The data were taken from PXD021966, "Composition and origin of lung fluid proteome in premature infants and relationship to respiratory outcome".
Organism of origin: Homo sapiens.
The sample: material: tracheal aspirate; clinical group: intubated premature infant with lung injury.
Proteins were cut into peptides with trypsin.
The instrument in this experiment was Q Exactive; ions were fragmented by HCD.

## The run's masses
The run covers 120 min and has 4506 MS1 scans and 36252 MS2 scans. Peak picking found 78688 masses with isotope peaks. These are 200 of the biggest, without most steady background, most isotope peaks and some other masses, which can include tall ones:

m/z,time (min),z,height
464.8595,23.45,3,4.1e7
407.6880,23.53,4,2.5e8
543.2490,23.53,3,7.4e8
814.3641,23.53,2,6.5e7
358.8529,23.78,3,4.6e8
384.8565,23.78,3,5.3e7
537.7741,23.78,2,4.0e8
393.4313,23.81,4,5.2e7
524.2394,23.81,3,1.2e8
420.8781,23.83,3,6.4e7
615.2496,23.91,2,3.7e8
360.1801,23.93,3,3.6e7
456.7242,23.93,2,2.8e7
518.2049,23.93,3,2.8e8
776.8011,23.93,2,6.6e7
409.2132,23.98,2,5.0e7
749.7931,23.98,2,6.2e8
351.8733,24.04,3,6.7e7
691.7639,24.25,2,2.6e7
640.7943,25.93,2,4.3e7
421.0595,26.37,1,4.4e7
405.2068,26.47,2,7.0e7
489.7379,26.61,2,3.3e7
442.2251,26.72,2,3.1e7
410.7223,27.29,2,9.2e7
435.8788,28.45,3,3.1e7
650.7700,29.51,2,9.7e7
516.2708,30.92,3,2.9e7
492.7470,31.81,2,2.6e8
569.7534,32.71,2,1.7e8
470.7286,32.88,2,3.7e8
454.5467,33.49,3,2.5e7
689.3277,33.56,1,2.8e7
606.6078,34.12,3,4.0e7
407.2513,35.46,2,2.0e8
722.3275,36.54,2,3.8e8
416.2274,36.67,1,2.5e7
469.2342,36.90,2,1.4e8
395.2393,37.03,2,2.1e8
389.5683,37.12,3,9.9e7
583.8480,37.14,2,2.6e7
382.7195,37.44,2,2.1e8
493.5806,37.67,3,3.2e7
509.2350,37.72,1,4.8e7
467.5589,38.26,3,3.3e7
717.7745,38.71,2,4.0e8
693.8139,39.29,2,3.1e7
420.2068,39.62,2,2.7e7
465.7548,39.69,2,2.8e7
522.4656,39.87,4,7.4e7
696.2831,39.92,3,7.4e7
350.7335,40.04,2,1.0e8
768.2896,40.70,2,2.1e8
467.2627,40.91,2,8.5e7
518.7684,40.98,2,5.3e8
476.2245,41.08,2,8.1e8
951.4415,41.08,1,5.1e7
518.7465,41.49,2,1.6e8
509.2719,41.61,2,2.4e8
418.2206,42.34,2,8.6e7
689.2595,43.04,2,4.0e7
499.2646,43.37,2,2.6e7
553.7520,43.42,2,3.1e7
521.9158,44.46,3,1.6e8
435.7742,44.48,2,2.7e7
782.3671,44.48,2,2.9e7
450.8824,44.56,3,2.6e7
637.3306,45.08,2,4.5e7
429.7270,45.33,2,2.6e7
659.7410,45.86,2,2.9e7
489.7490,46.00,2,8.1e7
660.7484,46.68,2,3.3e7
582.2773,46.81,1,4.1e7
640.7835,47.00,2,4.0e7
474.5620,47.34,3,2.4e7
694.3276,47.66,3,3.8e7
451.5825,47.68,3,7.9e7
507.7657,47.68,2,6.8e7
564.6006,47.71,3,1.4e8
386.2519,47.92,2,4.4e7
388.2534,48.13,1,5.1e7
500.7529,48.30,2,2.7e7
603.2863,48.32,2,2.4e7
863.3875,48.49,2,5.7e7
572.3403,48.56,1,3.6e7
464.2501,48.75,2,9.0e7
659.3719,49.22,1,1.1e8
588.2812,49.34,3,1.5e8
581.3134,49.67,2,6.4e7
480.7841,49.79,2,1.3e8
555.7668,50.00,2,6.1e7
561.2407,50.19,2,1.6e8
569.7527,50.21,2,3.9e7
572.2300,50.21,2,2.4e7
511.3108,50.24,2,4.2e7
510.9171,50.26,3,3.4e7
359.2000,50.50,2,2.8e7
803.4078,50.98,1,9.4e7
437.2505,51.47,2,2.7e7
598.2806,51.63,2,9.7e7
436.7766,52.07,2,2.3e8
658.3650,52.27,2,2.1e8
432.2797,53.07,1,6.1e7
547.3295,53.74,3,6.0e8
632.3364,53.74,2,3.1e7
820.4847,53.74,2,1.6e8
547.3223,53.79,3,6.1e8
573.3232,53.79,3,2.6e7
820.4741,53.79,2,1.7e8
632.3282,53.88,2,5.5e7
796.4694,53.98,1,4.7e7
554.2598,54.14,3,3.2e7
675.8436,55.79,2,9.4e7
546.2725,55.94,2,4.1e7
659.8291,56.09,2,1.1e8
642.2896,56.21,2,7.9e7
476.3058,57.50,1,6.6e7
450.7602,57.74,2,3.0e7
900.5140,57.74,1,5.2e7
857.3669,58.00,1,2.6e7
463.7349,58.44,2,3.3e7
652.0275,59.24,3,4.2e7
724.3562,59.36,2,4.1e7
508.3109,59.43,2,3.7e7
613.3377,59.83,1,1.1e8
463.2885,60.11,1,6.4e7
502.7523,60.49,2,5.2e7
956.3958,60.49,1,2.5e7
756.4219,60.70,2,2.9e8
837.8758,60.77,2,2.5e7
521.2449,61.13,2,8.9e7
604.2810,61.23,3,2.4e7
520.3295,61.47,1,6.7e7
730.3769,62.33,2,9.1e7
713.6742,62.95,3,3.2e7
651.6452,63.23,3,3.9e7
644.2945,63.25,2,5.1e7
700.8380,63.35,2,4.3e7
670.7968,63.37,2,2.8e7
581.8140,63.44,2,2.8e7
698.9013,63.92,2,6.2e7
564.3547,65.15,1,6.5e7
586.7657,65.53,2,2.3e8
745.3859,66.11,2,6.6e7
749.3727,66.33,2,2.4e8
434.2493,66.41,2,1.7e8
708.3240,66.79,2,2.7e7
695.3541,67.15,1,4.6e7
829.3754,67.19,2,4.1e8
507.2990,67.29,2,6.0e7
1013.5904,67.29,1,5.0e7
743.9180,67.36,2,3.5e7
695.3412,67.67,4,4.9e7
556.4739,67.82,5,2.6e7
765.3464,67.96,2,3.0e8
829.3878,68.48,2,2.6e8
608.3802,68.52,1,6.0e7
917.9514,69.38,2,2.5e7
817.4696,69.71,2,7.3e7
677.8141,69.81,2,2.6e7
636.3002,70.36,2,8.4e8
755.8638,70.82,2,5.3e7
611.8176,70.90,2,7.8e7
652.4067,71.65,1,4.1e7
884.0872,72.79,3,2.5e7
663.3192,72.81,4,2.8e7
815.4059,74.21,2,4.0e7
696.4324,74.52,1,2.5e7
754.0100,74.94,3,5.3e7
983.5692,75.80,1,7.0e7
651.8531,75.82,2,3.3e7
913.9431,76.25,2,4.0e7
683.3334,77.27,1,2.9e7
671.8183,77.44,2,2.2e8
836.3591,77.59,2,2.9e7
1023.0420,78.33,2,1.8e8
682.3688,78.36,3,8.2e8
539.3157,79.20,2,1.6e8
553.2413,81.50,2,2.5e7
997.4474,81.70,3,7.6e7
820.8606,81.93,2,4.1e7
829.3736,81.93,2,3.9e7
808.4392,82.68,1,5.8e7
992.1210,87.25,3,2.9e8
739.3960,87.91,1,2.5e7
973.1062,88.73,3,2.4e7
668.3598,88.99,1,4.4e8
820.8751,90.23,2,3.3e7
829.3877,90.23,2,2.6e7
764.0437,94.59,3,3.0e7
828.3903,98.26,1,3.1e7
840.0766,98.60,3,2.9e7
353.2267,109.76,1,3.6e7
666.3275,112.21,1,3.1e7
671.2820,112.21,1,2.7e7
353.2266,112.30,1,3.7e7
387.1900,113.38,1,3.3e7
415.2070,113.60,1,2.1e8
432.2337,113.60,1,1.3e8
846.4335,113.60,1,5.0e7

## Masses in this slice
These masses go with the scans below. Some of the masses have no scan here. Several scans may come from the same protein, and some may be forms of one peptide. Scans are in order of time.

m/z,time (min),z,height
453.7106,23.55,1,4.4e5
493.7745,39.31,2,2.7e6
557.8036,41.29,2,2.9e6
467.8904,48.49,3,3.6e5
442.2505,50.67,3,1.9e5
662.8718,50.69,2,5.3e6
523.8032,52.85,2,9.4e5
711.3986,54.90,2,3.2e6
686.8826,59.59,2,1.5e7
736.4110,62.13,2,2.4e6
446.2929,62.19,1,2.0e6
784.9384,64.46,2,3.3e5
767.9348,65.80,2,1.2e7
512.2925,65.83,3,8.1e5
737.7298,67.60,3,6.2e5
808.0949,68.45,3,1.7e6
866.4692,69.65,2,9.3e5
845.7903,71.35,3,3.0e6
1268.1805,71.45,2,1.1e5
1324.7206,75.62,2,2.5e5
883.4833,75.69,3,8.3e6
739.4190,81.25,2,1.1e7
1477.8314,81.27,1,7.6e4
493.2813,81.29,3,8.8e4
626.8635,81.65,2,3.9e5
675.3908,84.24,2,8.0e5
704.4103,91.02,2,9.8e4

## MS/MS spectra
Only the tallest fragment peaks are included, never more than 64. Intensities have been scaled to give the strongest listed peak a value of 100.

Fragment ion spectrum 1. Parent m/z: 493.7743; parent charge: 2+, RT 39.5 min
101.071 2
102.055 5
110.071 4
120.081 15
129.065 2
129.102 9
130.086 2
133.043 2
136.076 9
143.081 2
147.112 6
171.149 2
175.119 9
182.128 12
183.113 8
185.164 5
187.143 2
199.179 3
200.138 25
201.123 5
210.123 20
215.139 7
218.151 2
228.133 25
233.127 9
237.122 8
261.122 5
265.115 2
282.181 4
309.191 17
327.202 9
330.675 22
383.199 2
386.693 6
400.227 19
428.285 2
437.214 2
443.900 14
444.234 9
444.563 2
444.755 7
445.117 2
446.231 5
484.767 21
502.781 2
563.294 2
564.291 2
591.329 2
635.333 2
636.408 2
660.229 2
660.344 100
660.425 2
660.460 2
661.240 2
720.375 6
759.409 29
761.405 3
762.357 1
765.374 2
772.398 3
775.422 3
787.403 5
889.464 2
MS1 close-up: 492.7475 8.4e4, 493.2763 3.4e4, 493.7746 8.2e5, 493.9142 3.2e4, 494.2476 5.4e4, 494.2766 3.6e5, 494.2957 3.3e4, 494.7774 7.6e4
Suggested sequence: QVVPYPQR 98%
Protein: Beta-casein (CSN2, P05814)
Peak labels: {"175.119": "y1", "400.227": "y3", "563.294": "y4", "660.344": "y5", "330.675": "y5++", "759.409": "y6", "228.133": "b2", "327.202": "b3", "383.199": "y3-NH3", "210.123": "b2-H2O", "309.191": "b3-H2O", "101.071": "a1", "200.138": "a2", "484.767": "precursor-H2O++", "233.127": "int(PY-CO)", "261.122": "int(PY)", "136.076": "Y immonium"}

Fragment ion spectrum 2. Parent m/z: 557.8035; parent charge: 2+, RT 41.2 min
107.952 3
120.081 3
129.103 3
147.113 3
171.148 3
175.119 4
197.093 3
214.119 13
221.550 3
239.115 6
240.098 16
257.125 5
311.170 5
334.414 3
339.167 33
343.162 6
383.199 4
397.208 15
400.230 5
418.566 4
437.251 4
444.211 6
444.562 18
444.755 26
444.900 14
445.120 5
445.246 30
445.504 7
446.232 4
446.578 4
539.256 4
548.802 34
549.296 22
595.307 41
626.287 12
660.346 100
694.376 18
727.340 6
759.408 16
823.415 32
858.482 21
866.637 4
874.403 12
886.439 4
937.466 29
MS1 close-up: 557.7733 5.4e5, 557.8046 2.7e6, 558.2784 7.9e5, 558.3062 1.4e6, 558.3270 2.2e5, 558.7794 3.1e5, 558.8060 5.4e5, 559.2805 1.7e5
Relative to scan 1, this peptide measures about 128.06 Da heavier. Shared peaks include scan 1's y1, y3, y5 and y6.
Suggested sequence: QQVVPYPQR 99%
Protein: Beta-casein (CSN2, P05814)
Peak labels: {"175.119": "y1", "400.230": "y3", "660.346": "y5", "759.408": "y6", "858.482": "y7", "257.125": "b2", "239.115": "b2-H2O", "240.098": "b2-NH3", "339.167": "b3-NH3", "437.251": "b4-H2O", "548.802": "precursor-H2O++", "549.296": "precursor-NH3++"}

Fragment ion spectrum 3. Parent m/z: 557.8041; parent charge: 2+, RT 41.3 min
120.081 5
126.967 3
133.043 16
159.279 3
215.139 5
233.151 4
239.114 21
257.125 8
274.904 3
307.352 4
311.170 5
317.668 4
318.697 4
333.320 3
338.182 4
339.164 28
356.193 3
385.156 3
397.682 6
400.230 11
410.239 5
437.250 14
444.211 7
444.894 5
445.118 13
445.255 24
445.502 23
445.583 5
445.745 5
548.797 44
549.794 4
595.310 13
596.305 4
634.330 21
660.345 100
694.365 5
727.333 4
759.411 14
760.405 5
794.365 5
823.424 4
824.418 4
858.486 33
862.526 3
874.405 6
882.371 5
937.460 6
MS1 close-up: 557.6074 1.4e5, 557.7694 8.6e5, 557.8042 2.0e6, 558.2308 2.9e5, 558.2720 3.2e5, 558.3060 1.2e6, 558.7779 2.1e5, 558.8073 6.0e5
The same precursor as scan 2 and at about the same time. Shared peaks include scan 2's b2, y3, y5, y6 and y7.
Suggested sequence: QQVVPYPQR 98%
Protein: Beta-casein (CSN2, P05814)
Peak labels: {"400.230": "y3", "660.345": "y5", "759.411": "y6", "858.486": "y7", "257.125": "b2", "356.193": "b3", "239.114": "b2-H2O", "338.182": "b3-H2O", "339.164": "b3-NH3", "437.250": "b4-H2O", "548.797": "precursor-H2O++"}

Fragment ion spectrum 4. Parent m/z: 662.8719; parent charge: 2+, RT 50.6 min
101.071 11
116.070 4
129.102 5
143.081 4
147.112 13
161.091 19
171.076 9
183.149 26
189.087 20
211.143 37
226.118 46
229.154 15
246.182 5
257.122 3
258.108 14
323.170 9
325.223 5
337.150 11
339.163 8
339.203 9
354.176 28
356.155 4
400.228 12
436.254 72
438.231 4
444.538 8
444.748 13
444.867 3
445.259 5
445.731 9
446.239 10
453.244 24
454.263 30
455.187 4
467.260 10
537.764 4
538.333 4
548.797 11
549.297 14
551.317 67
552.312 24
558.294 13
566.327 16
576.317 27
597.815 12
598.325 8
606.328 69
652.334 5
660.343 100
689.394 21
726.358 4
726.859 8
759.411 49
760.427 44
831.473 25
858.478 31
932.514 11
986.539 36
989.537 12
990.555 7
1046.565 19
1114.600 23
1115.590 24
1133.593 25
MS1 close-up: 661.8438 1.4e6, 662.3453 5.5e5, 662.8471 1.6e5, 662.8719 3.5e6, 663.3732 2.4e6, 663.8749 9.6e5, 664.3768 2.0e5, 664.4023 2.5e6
Relative to scan 3, the neutral mass is about 210.14 Da heavier. Shared peaks include scan 3's y3, y5, y6 and y7. Moved by the same mass: that scan's b2 to 467.260 (b4 here), b3 to 566.327 (b5 here).
Suggested sequence: IPQQVVPYPQR 99%
Protein: Beta-casein (CSN2, P05814)
Peak labels: {"400.228": "y3", "660.343": "y5", "759.411": "y6", "858.478": "y7", "986.539": "y8", "1114.600": "y9", "606.328": "y10++", "211.143": "b2", "339.203": "b3", "467.260": "b4", "566.327": "b5", "597.815": "y10-NH3++", "549.297": "b5-NH3", "1133.593": "b10-NH3", "183.149": "a2", "538.333": "a5", "354.176": "int(PQQ)", "453.244": "int(PQQV)", "552.312": "int(PQQVV)", "101.071": "Q immonium"}

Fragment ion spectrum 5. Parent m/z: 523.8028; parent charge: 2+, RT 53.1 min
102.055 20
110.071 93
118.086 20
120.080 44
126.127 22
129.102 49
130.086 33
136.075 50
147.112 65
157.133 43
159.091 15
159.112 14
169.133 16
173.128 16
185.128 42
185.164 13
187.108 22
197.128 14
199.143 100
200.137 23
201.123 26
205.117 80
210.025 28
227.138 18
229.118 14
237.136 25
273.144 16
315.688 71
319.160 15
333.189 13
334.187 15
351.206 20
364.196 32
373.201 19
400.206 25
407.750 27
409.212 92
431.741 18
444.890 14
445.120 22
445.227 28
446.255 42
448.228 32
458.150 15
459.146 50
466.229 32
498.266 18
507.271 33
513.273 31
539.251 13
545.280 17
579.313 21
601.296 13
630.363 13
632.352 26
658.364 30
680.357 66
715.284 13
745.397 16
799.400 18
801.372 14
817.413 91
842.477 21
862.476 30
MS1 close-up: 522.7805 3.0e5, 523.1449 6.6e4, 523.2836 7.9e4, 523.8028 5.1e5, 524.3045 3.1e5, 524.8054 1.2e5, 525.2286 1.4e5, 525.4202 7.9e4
Suggested sequence: LAPVHNPISV 60%
Protein: Beta-casein (CSN2, P05814), if the peptide is right
Peak labels: {"118.086": "y1", "205.117": "y2", "862.476": "y8", "431.741": "y8++", "185.128": "b2", "632.352": "b6", "187.108": "y2-H2O", "157.133": "a2", "110.071": "H immonium"}

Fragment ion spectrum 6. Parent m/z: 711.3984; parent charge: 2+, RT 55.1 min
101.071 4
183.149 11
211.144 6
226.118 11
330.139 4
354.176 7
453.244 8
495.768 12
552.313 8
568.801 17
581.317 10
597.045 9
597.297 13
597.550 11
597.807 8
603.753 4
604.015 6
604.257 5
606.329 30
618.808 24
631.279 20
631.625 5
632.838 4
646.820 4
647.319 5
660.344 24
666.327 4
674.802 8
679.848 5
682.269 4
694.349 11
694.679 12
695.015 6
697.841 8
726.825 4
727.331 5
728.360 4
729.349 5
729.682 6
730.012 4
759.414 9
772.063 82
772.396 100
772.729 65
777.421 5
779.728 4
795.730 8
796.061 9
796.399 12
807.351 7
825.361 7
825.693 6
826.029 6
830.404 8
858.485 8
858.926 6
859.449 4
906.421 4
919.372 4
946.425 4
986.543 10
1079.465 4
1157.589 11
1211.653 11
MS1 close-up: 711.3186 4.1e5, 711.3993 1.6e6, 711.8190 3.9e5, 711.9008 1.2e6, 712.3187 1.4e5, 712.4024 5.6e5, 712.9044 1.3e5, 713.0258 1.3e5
Relative to scan 4, the neutral mass is about 97.05 Da heavier. Recurring here: scan 4's y5, y6, y7, y8 and y10++. Moved by the same mass: scan 4's y9 to 1211.653 (y10 here).
Suggested sequence: PIPQQVVPYPQR 75%
Protein: Beta-casein (CSN2, P05814), if the peptide is right
Peak labels: {"660.344": "y5", "759.414": "y6", "858.485": "y7", "986.543": "y8", "1211.653": "y10", "606.329": "y10++", "211.144": "b2", "183.149": "a2", "101.071": "Q immonium"}

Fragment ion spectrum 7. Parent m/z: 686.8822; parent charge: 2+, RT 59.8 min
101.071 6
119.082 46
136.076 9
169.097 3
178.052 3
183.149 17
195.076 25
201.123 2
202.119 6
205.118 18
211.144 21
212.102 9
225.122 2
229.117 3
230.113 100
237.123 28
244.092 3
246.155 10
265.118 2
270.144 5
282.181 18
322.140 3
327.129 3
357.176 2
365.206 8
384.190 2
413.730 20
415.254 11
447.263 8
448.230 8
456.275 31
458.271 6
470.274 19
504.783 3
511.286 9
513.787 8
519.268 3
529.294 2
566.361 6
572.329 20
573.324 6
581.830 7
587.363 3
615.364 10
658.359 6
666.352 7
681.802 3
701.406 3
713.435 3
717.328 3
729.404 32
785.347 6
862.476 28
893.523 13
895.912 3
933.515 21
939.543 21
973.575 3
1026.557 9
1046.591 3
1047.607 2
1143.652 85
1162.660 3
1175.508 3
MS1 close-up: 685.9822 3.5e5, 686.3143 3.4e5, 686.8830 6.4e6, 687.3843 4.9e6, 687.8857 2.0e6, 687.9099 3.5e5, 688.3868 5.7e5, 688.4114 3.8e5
Suggested sequence: TQPLAPVHNPISV 99%
Protein: Beta-casein (CSN2, P05814)
Peak labels: {"205.118": "y2", "415.254": "y4", "529.294": "y5", "666.352": "y6", "862.476": "y8", "933.515": "y9", "1046.591": "y10", "1143.652": "y11", "572.329": "y11++", "230.113": "b2", "511.286": "b5", "212.102": "b2-H2O", "413.730": "b8-H2O++", "202.119": "a2", "169.097": "int(AP)", "183.149": "int(PL-CO)", "201.123": "int(IS)", "211.144": "int(PL)", "282.181": "int(PLA)", "448.230": "int(PVHN)", "615.364": "int(PLAPVH)", "101.071": "Q immonium"}

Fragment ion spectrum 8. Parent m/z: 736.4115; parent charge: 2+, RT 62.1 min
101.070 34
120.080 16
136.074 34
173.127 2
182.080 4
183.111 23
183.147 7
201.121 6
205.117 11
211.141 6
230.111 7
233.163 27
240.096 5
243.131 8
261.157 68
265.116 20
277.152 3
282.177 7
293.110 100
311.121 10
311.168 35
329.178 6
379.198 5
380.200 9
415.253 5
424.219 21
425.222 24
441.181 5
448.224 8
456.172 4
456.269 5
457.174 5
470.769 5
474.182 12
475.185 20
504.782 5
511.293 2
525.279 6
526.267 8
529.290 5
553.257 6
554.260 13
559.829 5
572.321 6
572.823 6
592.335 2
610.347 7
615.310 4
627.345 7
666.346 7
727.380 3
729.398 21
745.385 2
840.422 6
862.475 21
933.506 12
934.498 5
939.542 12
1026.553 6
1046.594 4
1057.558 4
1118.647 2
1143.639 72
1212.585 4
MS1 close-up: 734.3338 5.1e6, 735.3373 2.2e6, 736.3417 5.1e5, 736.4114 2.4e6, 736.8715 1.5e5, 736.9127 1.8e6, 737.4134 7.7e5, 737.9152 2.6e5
Relative to scan 7, this peptide measures about 99.06 Da heavier. Shared peaks include that scan's y4, y5, y6, y8, y9, y10, y11 and y11++. Moved by the same mass: scan 7's b2 to 329.178 (b3 here), b5 to 610.347 (b6 here).
Suggested sequence: VTQPLAPVHNPISV 99%
Protein: Beta-casein (CSN2, P05814)
Peak labels: {"205.117": "y2", "415.253": "y4", "529.290": "y5", "666.346": "y6", "862.475": "y8", "933.506": "y9", "1046.594": "y10", "1143.639": "y11", "572.321": "y11++", "201.121": "b2", "329.178": "b3", "610.347": "b6", "1057.558": "b10", "511.293": "y5-H2O", "627.345": "y12-H2O++", "183.111": "b2-H2O", "311.168": "b3-H2O", "592.335": "b6-H2O", "173.127": "a2", "282.177": "int(PLA)", "448.224": "int(PVHN)", "101.070": "Q immonium", "572.823": "y11++ isotope"}

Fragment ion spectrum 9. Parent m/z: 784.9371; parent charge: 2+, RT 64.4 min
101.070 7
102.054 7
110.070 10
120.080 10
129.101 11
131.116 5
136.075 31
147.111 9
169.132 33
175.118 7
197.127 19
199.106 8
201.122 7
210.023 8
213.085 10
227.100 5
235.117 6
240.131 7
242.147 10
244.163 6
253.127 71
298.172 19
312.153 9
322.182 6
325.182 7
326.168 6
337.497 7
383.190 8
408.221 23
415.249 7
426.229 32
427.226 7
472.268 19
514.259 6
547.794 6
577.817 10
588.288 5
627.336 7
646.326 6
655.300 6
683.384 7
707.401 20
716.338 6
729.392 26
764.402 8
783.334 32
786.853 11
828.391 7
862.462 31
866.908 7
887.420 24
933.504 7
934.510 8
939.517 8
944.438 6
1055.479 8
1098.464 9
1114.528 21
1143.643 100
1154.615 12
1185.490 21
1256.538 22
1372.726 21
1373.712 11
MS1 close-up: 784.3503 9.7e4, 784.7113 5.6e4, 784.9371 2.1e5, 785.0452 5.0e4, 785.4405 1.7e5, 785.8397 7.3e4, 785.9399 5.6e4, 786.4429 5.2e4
Compared with scan 8, the neutral mass is about 97.05 Da heavier. Recurring here: scan 8's y4, y8, y9 and y11. Moved by the same mass: scan 8's b2 to 298.172 (b3 here), b3 to 426.229 (b4 here), b6 to 707.401 (b7 here), b10 to 1154.615 (b11 here).
Suggested sequence: PVTQPLAPVHNPISV 85%
Protein: Beta-casein (CSN2, P05814)
Peak labels: {"415.249": "y4", "862.462": "y8", "933.504": "y9", "1143.643": "y11", "1372.726": "y13", "197.127": "b2", "298.172": "b3", "426.229": "b4", "707.401": "b7", "1154.615": "b11", "577.817": "b11++", "408.221": "b4-H2O", "169.132": "a2", "325.182": "int(NPI)", "101.070": "Q immonium", "110.070": "H immonium", "934.510": "y9 isotope"}

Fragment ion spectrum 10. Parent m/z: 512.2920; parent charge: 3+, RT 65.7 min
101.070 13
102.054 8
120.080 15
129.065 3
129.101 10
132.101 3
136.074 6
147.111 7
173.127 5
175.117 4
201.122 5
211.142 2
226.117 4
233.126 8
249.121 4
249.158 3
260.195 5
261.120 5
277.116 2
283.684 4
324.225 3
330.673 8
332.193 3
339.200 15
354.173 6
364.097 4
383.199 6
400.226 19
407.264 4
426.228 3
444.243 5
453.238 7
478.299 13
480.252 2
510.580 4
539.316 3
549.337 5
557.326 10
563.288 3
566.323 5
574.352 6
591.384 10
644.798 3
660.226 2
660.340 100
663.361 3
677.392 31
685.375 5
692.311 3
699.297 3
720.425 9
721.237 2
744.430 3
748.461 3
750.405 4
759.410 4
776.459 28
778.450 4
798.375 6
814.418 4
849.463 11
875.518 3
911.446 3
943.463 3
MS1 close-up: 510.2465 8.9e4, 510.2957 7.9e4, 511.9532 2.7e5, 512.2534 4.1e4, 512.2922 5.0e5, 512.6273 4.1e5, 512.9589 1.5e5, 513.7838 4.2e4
Compared with scan 4, the neutral mass is about 210.12 Da heavier. Shared peaks include that scan's b2, y3, y5 and y6. Shifted by that mass: that scan's b3 to 549.337 (b5 here), b4 to 677.392 (b6 here), b5 to 776.459 (b7 here).
Suggested sequence: LPIPQQVVPYPQR 99%
Protein: Beta-casein (CSN2, P05814)
Peak labels: {"175.117": "y1", "400.226": "y3", "563.288": "y4", "660.340": "y5", "330.673": "y5++", "759.410": "y6", "211.142": "b2", "324.225": "b3", "549.337": "b5", "677.392": "b6", "776.459": "b7", "383.199": "y3-NH3", "748.461": "a7", "226.117": "int(PQ)", "233.126": "int(PY-CO)", "261.120": "int(PY)", "339.200": "int(IPQ)", "354.173": "int(PQQ)", "453.238": "int(PQQV)", "101.070": "Q immonium", "136.074": "Y immonium"}
Further peaks fit a co-eluting peptide: KVESLQEEIAFLK (3+), giving y1 147.111, y2 260.195, y3 407.264, b4 444.243, y4 478.299, b5 557.326, y5 591.384, y6 720.425, b7 814.418, y7 849.463, b8 943.463

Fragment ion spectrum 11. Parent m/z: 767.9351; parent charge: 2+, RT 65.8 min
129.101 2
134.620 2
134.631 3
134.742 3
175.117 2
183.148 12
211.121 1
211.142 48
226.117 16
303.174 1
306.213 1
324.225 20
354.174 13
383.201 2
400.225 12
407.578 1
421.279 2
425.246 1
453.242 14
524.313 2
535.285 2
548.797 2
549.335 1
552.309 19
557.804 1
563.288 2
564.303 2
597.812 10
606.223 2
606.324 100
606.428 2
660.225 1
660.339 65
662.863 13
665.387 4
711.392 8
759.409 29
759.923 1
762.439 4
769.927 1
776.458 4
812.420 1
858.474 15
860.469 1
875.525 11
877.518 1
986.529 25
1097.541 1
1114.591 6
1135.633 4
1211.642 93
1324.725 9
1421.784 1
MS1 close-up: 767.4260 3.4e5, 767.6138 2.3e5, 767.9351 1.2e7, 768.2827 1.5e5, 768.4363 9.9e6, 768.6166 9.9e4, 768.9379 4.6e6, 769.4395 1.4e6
The same neutral mass as scan 10, at another charge and at about the same time. The peaks in common include that scan's b3, b5, b7, y1, y3, y4, y5 and y6.
Suggested sequence: LPIPQQVVPYPQR 99%
Protein: Beta-casein (CSN2, P05814)
Peak labels: {"175.117": "y1", "303.174": "y2", "400.225": "y3", "563.288": "y4", "660.339": "y5", "759.409": "y6", "858.474": "y7", "986.529": "y8", "1114.591": "y9", "557.804": "y9++", "1211.642": "y10", "606.324": "y10++", "1324.725": "y11", "662.863": "y11++", "1421.784": "y12", "711.392": "y12++", "211.142": "b2", "324.225": "b3", "421.279": "b4", "549.335": "b5", "776.458": "b7", "875.525": "b8", "1135.633": "b10", "383.201": "y3-NH3", "597.812": "y10-NH3++", "306.213": "b3-H2O", "183.148": "a2", "226.117": "int(PQ)", "354.174": "int(PQQ)", "453.242": "int(PQQV)", "552.309": "int(PQQVV)"}

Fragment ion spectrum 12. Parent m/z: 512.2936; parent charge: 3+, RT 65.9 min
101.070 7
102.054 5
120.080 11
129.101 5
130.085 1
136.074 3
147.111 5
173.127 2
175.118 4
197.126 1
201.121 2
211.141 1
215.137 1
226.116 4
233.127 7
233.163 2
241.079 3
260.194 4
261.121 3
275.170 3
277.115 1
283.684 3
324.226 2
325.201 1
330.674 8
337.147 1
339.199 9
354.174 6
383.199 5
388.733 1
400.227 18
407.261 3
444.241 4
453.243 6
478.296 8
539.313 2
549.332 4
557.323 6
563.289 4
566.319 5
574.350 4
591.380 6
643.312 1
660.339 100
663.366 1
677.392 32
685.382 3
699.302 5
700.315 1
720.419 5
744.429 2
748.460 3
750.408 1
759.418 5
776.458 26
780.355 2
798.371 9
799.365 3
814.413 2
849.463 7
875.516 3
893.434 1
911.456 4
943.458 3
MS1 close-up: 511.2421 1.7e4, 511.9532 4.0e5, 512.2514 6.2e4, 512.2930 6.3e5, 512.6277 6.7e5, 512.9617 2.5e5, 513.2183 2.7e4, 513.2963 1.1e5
Same neutral mass as scan 11, at another charge and at about the same time. Shared peaks include that scan's b2, b3, b5, b7, y1, y3, y4 and y5.
Suggested sequence: LPIPQQVVPYPQR 99%
Protein: Beta-casein (CSN2, P05814)
Peak labels: {"175.118": "y1", "400.227": "y3", "563.289": "y4", "660.339": "y5", "330.674": "y5++", "211.141": "b2", "324.226": "b3", "549.332": "b5", "677.392": "b6", "776.458": "b7", "383.199": "y3-NH3", "643.312": "y5-NH3", "748.460": "a7", "197.126": "int(VP)", "226.116": "int(PQ)", "233.127": "int(PY-CO)", "261.121": "int(PY)", "339.199": "int(IPQ)", "354.174": "int(PQQ)", "453.243": "int(PQQV)", "101.070": "Q immonium", "136.074": "Y immonium"}

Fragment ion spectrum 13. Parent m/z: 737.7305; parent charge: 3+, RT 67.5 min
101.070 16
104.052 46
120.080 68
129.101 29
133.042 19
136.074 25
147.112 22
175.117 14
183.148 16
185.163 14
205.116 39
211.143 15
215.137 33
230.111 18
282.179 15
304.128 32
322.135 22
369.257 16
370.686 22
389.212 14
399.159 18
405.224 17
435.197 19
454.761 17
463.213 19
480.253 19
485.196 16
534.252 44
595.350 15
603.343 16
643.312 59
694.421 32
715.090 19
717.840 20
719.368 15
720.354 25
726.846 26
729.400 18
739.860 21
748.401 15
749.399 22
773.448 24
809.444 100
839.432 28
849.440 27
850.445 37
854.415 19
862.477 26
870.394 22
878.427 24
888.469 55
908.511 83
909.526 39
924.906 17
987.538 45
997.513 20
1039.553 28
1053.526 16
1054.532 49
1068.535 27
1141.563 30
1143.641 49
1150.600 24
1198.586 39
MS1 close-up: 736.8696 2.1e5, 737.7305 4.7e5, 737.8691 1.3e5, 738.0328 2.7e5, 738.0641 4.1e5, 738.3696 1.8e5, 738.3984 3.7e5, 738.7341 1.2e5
Against scan 9, the neutral mass is about 642.31 Da heavier. Recurring here: that scan's y8 and y11. Moved by the same mass: that scan's b2 to 839.432 (b7 here), b4 to 1068.535 (b9 here).
Suggested sequence: THQIYPVTQPLAPVHNPISV 85%
Protein: Beta-casein (CSN2, P05814)
Peak labels: {"205.116": "y2", "862.477": "y8", "1143.641": "y11", "480.253": "b4", "643.312": "b5", "370.686": "b6++", "839.432": "b7", "1068.535": "b9", "101.070": "Q immonium", "136.074": "Y immonium"}

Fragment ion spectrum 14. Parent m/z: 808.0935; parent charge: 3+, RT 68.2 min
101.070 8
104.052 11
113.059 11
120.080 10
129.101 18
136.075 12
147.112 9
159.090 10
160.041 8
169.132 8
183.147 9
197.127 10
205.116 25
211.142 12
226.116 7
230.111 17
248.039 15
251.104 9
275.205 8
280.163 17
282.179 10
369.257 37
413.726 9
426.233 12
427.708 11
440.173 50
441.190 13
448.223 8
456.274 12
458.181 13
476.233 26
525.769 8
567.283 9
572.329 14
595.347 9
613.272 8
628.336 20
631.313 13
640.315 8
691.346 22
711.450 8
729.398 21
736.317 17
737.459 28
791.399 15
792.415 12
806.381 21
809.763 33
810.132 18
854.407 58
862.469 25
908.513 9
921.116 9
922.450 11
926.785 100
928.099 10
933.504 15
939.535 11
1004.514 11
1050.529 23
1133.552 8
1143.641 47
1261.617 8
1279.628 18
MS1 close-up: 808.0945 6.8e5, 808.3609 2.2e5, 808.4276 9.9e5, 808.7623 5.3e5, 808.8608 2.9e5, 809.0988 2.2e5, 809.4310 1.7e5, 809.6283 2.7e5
Relative to scan 13, this peptide measures about 211.09 Da heavier. Recurring here: that scan's y2, y8 and y11. Moved by the same mass, divided by the ion's charge: scan 13's b4 to 691.346 (b6 here), b5 to 854.407 (b7 here), b6++ to 476.233 (b8++ here), b7 to 1050.529 (b9 here), b9 to 1279.628 (b11 here).
Suggested sequence: NPTHQIYPVTQPLAPVHNPISV 90%
Protein: Beta-casein (CSN2, P05814)
Peak labels: {"205.116": "y2", "862.469": "y8", "933.504": "y9", "1143.641": "y11", "572.329": "y11++", "691.346": "b6", "854.407": "b7", "427.708": "b7++", "476.233": "b8++", "1050.529": "b9", "525.769": "b9++", "1279.628": "b11", "640.315": "b11++", "1004.514": "b18++", "567.283": "b10-H2O++", "1261.617": "b11-H2O", "631.313": "b11-H2O++", "282.179": "int(PLA)", "426.233": "int(PVTQ)", "448.223": "int(PVHN)", "101.070": "Q immonium", "136.075": "Y immonium"}

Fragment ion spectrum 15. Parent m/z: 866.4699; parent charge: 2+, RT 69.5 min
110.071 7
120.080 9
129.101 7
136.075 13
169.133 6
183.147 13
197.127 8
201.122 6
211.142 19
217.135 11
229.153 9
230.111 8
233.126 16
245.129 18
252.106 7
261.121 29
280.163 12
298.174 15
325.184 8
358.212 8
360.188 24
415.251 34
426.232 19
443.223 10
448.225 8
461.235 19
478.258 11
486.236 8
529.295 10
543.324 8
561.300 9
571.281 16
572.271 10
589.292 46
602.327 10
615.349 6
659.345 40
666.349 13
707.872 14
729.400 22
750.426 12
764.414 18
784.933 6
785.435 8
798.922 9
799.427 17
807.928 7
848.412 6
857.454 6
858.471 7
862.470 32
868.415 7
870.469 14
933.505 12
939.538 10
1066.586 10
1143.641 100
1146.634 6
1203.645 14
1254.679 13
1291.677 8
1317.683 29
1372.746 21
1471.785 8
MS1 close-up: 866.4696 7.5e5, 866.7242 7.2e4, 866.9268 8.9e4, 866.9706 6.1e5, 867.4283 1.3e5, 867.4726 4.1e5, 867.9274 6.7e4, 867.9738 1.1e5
Relative to scan 9, this peptide measures about 163.07 Da heavier. Recurring here: scan 9's y4, y8, y9, y11 and y13. Shifted by that mass: scan 9's b2 to 360.188 (b3 here), b3 to 461.235 (b4 here), b4 to 589.292 (b5 here), b7 to 870.469 (b8 here), b11 to 1317.683 (b12 here).
Suggested sequence: YPVTQPLAPVHNPISV 99%
Protein: Beta-casein (CSN2, P05814)
Peak labels: {"415.251": "y4", "529.295": "y5", "666.349": "y6", "862.470": "y8", "933.505": "y9", "1143.641": "y11", "1372.746": "y13", "784.933": "y15++", "261.121": "b2", "360.188": "b3", "461.235": "b4", "589.292": "b5", "799.427": "b7", "870.469": "b8", "1066.586": "b10", "1203.645": "b11", "602.327": "b11++", "1317.683": "b12", "659.345": "b12++", "707.872": "b13++", "764.414": "b14++", "807.928": "b15++", "1254.679": "y12-NH3", "443.223": "b4-H2O", "571.281": "b5-H2O", "572.271": "b5-NH3", "798.922": "b15-H2O++", "233.126": "a2", "561.300": "a5", "857.454": "precursor-H2O++", "169.133": "int(PV-CO)", "183.147": "int(PL-CO)", "197.127": "int(PV)", "201.122": "int(VT)", "211.142": "int(PL)", "230.111": "int(TQ)", "252.106": "int(HN)", "280.163": "int(PVT-H2O)", "298.174": "int(PVT)", "325.184": "int(NPI)", "426.232": "int(PVTQ)", "448.225": "int(PVHN)", "110.071": "H immonium", "136.075": "Y immonium", "785.435": "y15++ isotope"}

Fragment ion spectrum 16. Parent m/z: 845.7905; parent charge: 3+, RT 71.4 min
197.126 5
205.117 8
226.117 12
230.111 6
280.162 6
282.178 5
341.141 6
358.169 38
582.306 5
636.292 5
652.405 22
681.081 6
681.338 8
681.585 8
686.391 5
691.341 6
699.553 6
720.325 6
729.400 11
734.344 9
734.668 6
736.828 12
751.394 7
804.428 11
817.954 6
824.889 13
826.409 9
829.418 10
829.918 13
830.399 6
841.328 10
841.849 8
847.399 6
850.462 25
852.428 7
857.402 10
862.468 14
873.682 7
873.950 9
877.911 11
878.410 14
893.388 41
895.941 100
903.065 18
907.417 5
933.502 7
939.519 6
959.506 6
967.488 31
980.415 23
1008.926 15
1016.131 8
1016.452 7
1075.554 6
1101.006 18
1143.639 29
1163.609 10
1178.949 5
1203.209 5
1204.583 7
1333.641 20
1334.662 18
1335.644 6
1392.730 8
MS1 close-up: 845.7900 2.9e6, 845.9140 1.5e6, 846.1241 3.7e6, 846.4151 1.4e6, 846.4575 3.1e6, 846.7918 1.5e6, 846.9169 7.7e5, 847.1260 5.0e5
Against scan 14, the neutral mass is about 113.09 Da heavier. Shared peaks include that scan's y2, y8, y9 and y11. Shifted by that mass, divided by the ion's charge: scan 14's b6 to 804.428 (b7 here), b7 to 967.488 (b8 here), b9 to 1163.609 (b10 here), b9++ to 582.306 (b10++ here), b11 to 1392.730 (b12 here).
Suggested sequence: LNPTHQIYPVTQPLAPVHNPISV 90%
Protein: Beta-casein (CSN2, P05814)
Peak labels: {"205.117": "y2", "862.468": "y8", "933.502": "y9", "1143.639": "y11", "691.341": "b6", "804.428": "b7", "967.488": "b8", "1163.609": "b10", "582.306": "b10++", "1392.730": "b12"}

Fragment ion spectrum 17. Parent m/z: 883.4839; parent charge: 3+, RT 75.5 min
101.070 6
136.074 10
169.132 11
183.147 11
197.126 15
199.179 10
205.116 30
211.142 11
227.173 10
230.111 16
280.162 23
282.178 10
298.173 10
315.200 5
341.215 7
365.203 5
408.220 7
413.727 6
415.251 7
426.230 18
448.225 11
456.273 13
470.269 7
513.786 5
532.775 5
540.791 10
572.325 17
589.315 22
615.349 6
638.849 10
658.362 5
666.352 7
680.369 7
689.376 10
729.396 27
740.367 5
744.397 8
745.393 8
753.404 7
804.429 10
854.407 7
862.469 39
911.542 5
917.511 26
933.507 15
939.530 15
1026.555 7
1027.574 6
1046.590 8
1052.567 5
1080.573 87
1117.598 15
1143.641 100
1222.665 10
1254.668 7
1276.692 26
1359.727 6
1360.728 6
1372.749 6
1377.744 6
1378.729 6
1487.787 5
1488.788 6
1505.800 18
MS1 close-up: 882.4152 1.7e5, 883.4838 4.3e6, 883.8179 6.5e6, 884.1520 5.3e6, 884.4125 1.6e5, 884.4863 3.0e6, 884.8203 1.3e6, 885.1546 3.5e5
Compared with scan 16, this peptide measures about 113.08 Da heavier. Recurring here: scan 16's y2, y8, y9 and y11. Moved by the same mass, divided by the ion's charge: scan 16's b6 to 804.429 (b7 here), b7 to 917.511 (b8 here), b8 to 1080.573 (b9 here), b10 to 1276.692 (b11 here), b10++ to 638.849 (b11++ here).
Suggested sequence: LLNPTHQIYPVTQPLAPVHNPISV 99%
Protein: Beta-casein (CSN2, P05814)
Peak labels: {"205.116": "y2", "415.251": "y4", "666.352": "y6", "862.469": "y8", "933.507": "y9", "1046.590": "y10", "1143.641": "y11", "572.325": "y11++", "1372.749": "y13", "227.173": "b2", "341.215": "b3", "804.429": "b7", "917.511": "b8", "1080.573": "b9", "540.791": "b9++", "589.315": "b10++", "1276.692": "b11", "638.849": "b11++", "1377.744": "b12", "689.376": "b12++", "1505.800": "b13", "753.404": "b13++", "1117.598": "b20++", "1222.665": "b22++", "1254.668": "y12-NH3", "658.362": "b6-H2O", "1359.727": "b12-H2O", "680.369": "b12-H2O++", "1487.787": "b13-H2O", "744.397": "b13-H2O++", "199.179": "a2", "169.132": "int(PV-CO)", "183.147": "int(PL-CO)", "197.126": "int(PV)", "211.142": "int(PL)", "230.111": "int(TQ)", "280.162": "int(PVT-H2O)", "282.178": "int(PLA)", "298.173": "int(PVT)", "426.230": "int(LNPT)", "448.225": "int(PVHN)", "740.367": "int(PTHQIY)", "101.070": "Q immonium", "136.074": "Y immonium", "1360.728": "b12-H2O isotope", "1488.788": "b13-H2O isotope"}

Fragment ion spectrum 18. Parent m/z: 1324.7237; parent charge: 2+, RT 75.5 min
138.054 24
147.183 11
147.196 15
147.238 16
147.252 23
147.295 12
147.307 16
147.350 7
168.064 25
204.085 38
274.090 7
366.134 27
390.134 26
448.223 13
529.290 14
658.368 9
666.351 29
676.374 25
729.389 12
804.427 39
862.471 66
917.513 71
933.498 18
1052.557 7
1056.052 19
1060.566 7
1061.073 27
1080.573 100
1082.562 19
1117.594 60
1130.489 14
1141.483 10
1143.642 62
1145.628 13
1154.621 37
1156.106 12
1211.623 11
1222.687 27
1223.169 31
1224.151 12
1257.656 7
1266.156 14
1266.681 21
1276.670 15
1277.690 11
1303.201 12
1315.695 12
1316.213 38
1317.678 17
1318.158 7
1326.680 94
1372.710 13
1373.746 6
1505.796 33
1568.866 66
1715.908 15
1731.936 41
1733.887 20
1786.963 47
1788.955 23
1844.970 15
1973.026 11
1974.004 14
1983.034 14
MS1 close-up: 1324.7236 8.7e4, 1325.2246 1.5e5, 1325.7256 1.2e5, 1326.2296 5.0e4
Same neutral mass as scan 17, in a different charge state and at about the same time. Recurring here: scan 17's b11, b13, b20++, b22++, y6, y8, y9 and y11.
Suggested sequence: LLNPTHQIYPVTQPLAPVHNPISV 99%
Protein: Beta-casein (CSN2, P05814)
Peak labels: {"529.290": "y5", "666.351": "y6", "862.471": "y8", "933.498": "y9", "1143.642": "y11", "1568.866": "y15", "1731.936": "y16", "1154.621": "y21++", "1211.623": "y22++", "676.374": "b6", "804.427": "b7", "917.513": "b8", "1080.573": "b9", "1276.670": "b11", "1505.796": "b13", "1715.908": "b15", "1786.963": "b16", "1060.566": "b19++", "1117.594": "b20++", "1222.687": "b22++", "1266.156": "b23++", "1145.628": "y21-H2O++", "658.368": "b6-H2O", "1257.656": "b23-NH3++", "1315.695": "precursor-H2O++", "1316.213": "precursor-NH3++", "448.223": "int(PVHN)"}

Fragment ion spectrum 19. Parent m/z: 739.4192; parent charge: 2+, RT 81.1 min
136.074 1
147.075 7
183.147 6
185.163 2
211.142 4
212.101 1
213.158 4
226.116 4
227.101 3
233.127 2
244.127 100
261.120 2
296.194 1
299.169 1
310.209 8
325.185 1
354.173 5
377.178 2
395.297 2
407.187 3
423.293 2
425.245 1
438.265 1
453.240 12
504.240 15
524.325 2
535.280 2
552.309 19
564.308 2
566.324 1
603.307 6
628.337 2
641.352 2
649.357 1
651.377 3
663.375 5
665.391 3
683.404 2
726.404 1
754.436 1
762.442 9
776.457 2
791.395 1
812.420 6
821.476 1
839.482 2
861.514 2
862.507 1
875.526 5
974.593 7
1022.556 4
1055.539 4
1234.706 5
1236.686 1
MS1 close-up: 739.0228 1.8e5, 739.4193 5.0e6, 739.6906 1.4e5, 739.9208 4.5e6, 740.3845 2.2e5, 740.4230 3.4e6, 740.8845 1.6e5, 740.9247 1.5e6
Suggested sequence: VLPIPQQVVPYPQ 99%
Protein: Beta-casein (CSN2, P05814)
Peak labels: {"147.075": "y1", "244.127": "y2", "407.187": "y3", "504.240": "y4", "603.307": "y5", "1055.539": "y9", "213.158": "b2", "310.209": "b3", "423.293": "b4", "776.457": "b7", "875.526": "b8", "974.593": "b9", "1234.706": "b11", "226.116": "y2-H2O", "227.101": "y2-NH3", "185.163": "a2", "395.297": "a4", "183.147": "int(LP-CO)", "211.142": "int(LP)", "233.127": "int(PY-CO)", "261.120": "int(PY)", "296.194": "int(VVP)", "354.173": "int(PQQ)", "453.240": "int(PQQV)", "552.309": "int(PQQVV)", "564.308": "int(PIPQQ)", "649.357": "int(PQQVVP)", "663.375": "int(PIPQQV)", "136.074": "Y immonium"}

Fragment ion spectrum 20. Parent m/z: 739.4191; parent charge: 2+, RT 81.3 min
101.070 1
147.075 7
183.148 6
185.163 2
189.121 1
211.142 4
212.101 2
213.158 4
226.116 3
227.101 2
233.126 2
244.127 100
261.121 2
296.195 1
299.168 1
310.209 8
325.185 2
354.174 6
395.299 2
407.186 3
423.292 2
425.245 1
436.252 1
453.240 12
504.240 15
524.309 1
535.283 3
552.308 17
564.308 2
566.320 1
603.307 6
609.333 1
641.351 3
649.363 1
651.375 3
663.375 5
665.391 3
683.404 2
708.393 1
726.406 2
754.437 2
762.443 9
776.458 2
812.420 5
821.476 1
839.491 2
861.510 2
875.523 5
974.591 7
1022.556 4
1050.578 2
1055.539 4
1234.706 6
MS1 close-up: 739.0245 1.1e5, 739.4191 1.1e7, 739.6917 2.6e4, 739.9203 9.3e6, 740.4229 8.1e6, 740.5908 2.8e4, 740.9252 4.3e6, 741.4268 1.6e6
The same precursor as scan 19 and at about the same time. Recurring here: that scan's b9, b11, y1, y2, y3, y4, y5 and y9.
Suggested sequence: VLPIPQQVVPYPQ 99%
Protein: Beta-casein (CSN2, P05814)
Peak labels: {"147.075": "y1", "244.127": "y2", "407.186": "y3", "504.240": "y4", "603.307": "y5", "1055.539": "y9", "213.158": "b2", "310.209": "b3", "423.292": "b4", "776.458": "b7", "875.523": "b8", "974.591": "b9", "1234.706": "b11", "226.116": "y2-H2O", "227.101": "y2-NH3", "185.163": "a2", "395.299": "a4", "183.148": "int(LP-CO)", "211.142": "int(LP)", "233.126": "int(PY-CO)", "261.121": "int(PY)", "296.195": "int(VVP)", "354.174": "int(PQQ)", "436.252": "int(PIPQ)", "453.240": "int(PQQV)", "552.308": "int(PQQVV)", "564.308": "int(PIPQQ)", "649.363": "int(PQQVVP)", "663.375": "int(PIPQQV)", "101.070": "Q immonium"}

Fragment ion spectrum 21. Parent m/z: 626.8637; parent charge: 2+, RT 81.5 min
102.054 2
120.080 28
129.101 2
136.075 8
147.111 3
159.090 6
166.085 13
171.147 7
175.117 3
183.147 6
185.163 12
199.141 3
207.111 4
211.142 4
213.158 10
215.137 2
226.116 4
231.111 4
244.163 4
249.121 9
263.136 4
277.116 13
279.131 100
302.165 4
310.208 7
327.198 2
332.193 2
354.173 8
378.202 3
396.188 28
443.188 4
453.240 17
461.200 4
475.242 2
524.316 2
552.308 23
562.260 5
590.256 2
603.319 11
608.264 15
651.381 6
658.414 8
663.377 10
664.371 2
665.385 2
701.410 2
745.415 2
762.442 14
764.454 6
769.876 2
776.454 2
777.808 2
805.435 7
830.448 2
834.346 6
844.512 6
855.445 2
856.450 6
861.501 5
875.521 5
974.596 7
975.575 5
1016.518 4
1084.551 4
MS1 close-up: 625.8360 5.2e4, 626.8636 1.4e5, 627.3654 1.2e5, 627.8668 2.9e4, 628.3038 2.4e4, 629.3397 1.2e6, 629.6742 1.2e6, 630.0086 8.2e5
Relative to scan 20, this peptide measures about 225.11 Da lighter. Recurring here: that scan's b2, b3, b7, b8 and b9. Moved by the same mass: scan 20's y4 to 279.131 (y2 here), y5 to 378.202 (y3 here).
Suggested sequence: VLPIPQQVVPY 99%
Protein: Beta-casein (CSN2, P05814)
Peak labels: {"279.131": "y2", "378.202": "y3", "830.448": "y7", "213.158": "b2", "310.208": "b3", "776.454": "b7", "875.521": "b8", "974.596": "b9", "185.163": "a2", "327.198": "int(QVV)", "354.173": "int(PQQ)", "453.240": "int(PQQV)", "552.308": "int(PQQVV)", "663.377": "int(PIPQQV)", "136.075": "Y immonium"}

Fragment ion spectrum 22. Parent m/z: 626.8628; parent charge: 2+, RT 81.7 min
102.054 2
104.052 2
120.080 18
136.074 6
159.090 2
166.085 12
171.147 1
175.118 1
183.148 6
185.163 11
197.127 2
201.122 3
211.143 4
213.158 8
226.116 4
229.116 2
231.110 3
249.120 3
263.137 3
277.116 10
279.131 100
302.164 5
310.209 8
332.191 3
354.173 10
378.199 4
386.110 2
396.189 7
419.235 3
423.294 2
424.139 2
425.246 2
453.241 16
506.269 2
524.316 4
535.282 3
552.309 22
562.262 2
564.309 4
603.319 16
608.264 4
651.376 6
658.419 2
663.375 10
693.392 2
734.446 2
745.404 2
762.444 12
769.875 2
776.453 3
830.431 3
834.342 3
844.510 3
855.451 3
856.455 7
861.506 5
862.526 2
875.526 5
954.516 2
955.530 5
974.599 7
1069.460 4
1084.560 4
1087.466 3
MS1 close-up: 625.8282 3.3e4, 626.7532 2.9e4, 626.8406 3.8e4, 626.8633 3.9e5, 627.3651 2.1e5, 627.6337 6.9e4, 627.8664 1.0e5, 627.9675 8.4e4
The same precursor as scan 21 and at about the same time. Shared peaks include that scan's b2, b3, b7, b8, b9, y2, y3 and y7.
Suggested sequence: VLPIPQQVVPY 99%
Protein: Beta-casein (CSN2, P05814)
Peak labels: {"279.131": "y2", "378.199": "y3", "830.431": "y7", "213.158": "b2", "310.209": "b3", "423.294": "b4", "776.453": "b7", "875.526": "b8", "974.599": "b9", "185.163": "a2", "354.173": "int(PQQ)", "453.241": "int(PQQV)", "552.309": "int(PQQVV)", "564.309": "int(PIPQQ)", "663.375": "int(PIPQQV)", "136.074": "Y immonium"}

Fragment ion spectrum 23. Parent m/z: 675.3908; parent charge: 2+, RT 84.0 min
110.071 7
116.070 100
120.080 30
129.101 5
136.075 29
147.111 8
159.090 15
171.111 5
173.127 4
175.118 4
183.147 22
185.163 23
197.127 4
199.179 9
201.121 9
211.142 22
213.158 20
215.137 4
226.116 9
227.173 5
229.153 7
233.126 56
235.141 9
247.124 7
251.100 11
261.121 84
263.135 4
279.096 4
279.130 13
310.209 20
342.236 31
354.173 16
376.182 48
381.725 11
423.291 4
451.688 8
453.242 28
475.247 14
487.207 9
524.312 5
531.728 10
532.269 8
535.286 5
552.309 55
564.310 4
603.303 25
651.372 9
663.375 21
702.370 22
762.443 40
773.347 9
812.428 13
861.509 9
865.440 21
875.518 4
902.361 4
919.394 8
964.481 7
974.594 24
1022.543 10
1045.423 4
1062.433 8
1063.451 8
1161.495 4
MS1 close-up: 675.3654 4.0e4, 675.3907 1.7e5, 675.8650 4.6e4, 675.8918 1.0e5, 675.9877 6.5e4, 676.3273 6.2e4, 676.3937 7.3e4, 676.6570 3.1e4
Relative to scan 21, the neutral mass is about 97.05 Da heavier. The peaks in common include scan 21's b2, b3, b8 and b9. Moved by the same mass: scan 21's y2 to 376.182 (y3 here), y3 to 475.247 (y4 here).
Suggested sequence: VLPIPQQVVPYP 99%
Protein: Beta-casein (CSN2, P05814)
Peak labels: {"116.070": "y1", "279.130": "y2", "376.182": "y3", "475.247": "y4", "702.370": "y6", "213.158": "b2", "310.209": "b3", "423.291": "b4", "875.518": "b8", "974.594": "b9", "261.121": "y2-H2O", "185.163": "a2", "354.173": "int(PQQ)", "453.242": "int(PQQV)", "552.309": "int(PQQVV)", "564.310": "int(PIPQQ)", "663.375": "int(PIPQQV)", "136.075": "Y immonium"}

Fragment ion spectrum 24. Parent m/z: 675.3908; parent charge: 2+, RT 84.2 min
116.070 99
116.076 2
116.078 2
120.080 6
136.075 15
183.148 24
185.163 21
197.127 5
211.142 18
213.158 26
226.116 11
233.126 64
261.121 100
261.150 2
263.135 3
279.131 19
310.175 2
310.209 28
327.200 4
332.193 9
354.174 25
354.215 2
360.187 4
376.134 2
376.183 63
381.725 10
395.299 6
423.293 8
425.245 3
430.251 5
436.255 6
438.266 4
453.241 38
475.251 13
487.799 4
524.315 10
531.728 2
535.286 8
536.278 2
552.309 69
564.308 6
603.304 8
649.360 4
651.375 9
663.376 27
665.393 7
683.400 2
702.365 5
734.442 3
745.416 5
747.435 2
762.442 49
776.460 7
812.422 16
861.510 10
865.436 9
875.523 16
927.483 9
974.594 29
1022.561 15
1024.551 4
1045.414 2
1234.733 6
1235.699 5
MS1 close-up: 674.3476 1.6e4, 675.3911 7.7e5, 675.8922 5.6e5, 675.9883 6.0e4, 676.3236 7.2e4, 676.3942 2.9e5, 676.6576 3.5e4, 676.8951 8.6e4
Same precursor as scan 23 and at about the same time. Shared peaks include that scan's b3, b4, b8, b9, y1, y2, y3 and y4.
Suggested sequence: VLPIPQQVVPYP 99%
Protein: Beta-casein (CSN2, P05814)
Peak labels: {"116.070": "y1", "279.131": "y2", "376.183": "y3", "475.251": "y4", "927.483": "y8", "213.158": "b2", "310.209": "b3", "423.293": "b4", "776.460": "b7", "875.523": "b8", "974.594": "b9", "261.121": "y2-H2O", "185.163": "a2", "395.299": "a4", "327.200": "int(QVV)", "354.174": "int(PQQ)", "360.187": "int(VPY)", "436.255": "int(PIPQ)", "453.241": "int(PQQV)", "552.309": "int(PQQVV)", "564.308": "int(PIPQQ)", "649.360": "int(PQQVVP)", "663.376": "int(PIPQQV)", "136.075": "Y immonium"}

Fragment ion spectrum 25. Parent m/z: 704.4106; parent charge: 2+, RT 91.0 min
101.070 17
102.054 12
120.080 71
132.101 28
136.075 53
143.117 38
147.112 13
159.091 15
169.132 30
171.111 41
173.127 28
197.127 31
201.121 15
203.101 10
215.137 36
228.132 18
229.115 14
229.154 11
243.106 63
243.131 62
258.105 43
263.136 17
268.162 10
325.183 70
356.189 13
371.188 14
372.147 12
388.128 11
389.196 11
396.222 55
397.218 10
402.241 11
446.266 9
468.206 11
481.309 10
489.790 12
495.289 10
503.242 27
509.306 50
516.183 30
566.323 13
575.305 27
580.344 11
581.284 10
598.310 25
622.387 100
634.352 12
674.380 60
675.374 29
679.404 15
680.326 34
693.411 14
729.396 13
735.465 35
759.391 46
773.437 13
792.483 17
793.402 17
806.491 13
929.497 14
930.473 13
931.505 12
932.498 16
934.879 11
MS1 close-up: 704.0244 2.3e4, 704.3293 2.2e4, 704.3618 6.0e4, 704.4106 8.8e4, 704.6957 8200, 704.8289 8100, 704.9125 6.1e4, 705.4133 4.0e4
Suggested sequence: AVPVQALLLNQEL 99%
Protein: Beta-casein (CSN2, P05814)
Peak labels: {"132.101": "y1", "389.196": "y3", "503.242": "y4", "729.396": "y6", "171.111": "b2", "268.162": "b3", "495.289": "b5", "566.323": "b6", "679.404": "b7", "792.483": "b8", "243.131": "y2-H2O", "371.188": "y3-H2O", "598.310": "y5-H2O", "143.117": "a2", "101.070": "Q immonium", "102.054": "E immonium"}

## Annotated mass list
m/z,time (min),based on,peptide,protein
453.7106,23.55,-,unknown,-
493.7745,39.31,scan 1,QVVPYPQR,CSN2
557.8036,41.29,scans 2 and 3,QQVVPYPQR,CSN2
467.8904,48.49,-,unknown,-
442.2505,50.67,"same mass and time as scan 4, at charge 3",IPQQVVPYPQR,CSN2
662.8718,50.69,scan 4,IPQQVVPYPQR,CSN2
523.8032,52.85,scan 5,LAPVHNPISV (uncertain),"CSN2, if the peptide is right"
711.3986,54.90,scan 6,PIPQQVVPYPQR (uncertain),"CSN2, if the peptide is right"
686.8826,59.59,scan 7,TQPLAPVHNPISV,CSN2
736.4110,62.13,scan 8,VTQPLAPVHNPISV,CSN2
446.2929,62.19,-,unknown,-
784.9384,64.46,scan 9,PVTQPLAPVHNPISV,CSN2
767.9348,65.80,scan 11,LPIPQQVVPYPQR,CSN2
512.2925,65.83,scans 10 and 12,LPIPQQVVPYPQR,CSN2
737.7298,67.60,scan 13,THQIYPVTQPLAPVHNPISV,CSN2
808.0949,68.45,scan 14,NPTHQIYPVTQPLAPVHNPISV,CSN2
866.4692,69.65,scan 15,YPVTQPLAPVHNPISV,CSN2
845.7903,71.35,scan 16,LNPTHQIYPVTQPLAPVHNPISV,CSN2
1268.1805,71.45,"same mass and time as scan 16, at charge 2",LNPTHQIYPVTQPLAPVHNPISV,CSN2
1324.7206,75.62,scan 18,LLNPTHQIYPVTQPLAPVHNPISV,CSN2
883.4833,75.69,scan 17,LLNPTHQIYPVTQPLAPVHNPISV,CSN2
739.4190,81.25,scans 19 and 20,VLPIPQQVVPYPQ,CSN2
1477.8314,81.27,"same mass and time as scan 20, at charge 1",VLPIPQQVVPYPQ,CSN2
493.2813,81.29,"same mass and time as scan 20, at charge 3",VLPIPQQVVPYPQ,CSN2
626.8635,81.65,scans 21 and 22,VLPIPQQVVPY,CSN2
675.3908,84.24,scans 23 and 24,VLPIPQQVVPYP,CSN2
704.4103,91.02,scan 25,AVPVQALLLNQEL,CSN2

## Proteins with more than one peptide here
- Scans 1, 2, 3, 4, 7, 8, 9, 10, 11, 12, 13, 14, 15, 16, 17, 18, 19, 20, 21, 22, 23, 24 and 25: 16 peptides of Beta-casein (CSN2, P05814). These scans cover residues 176-226 of its 226 residues. Scans 5 and 6 may belong here too.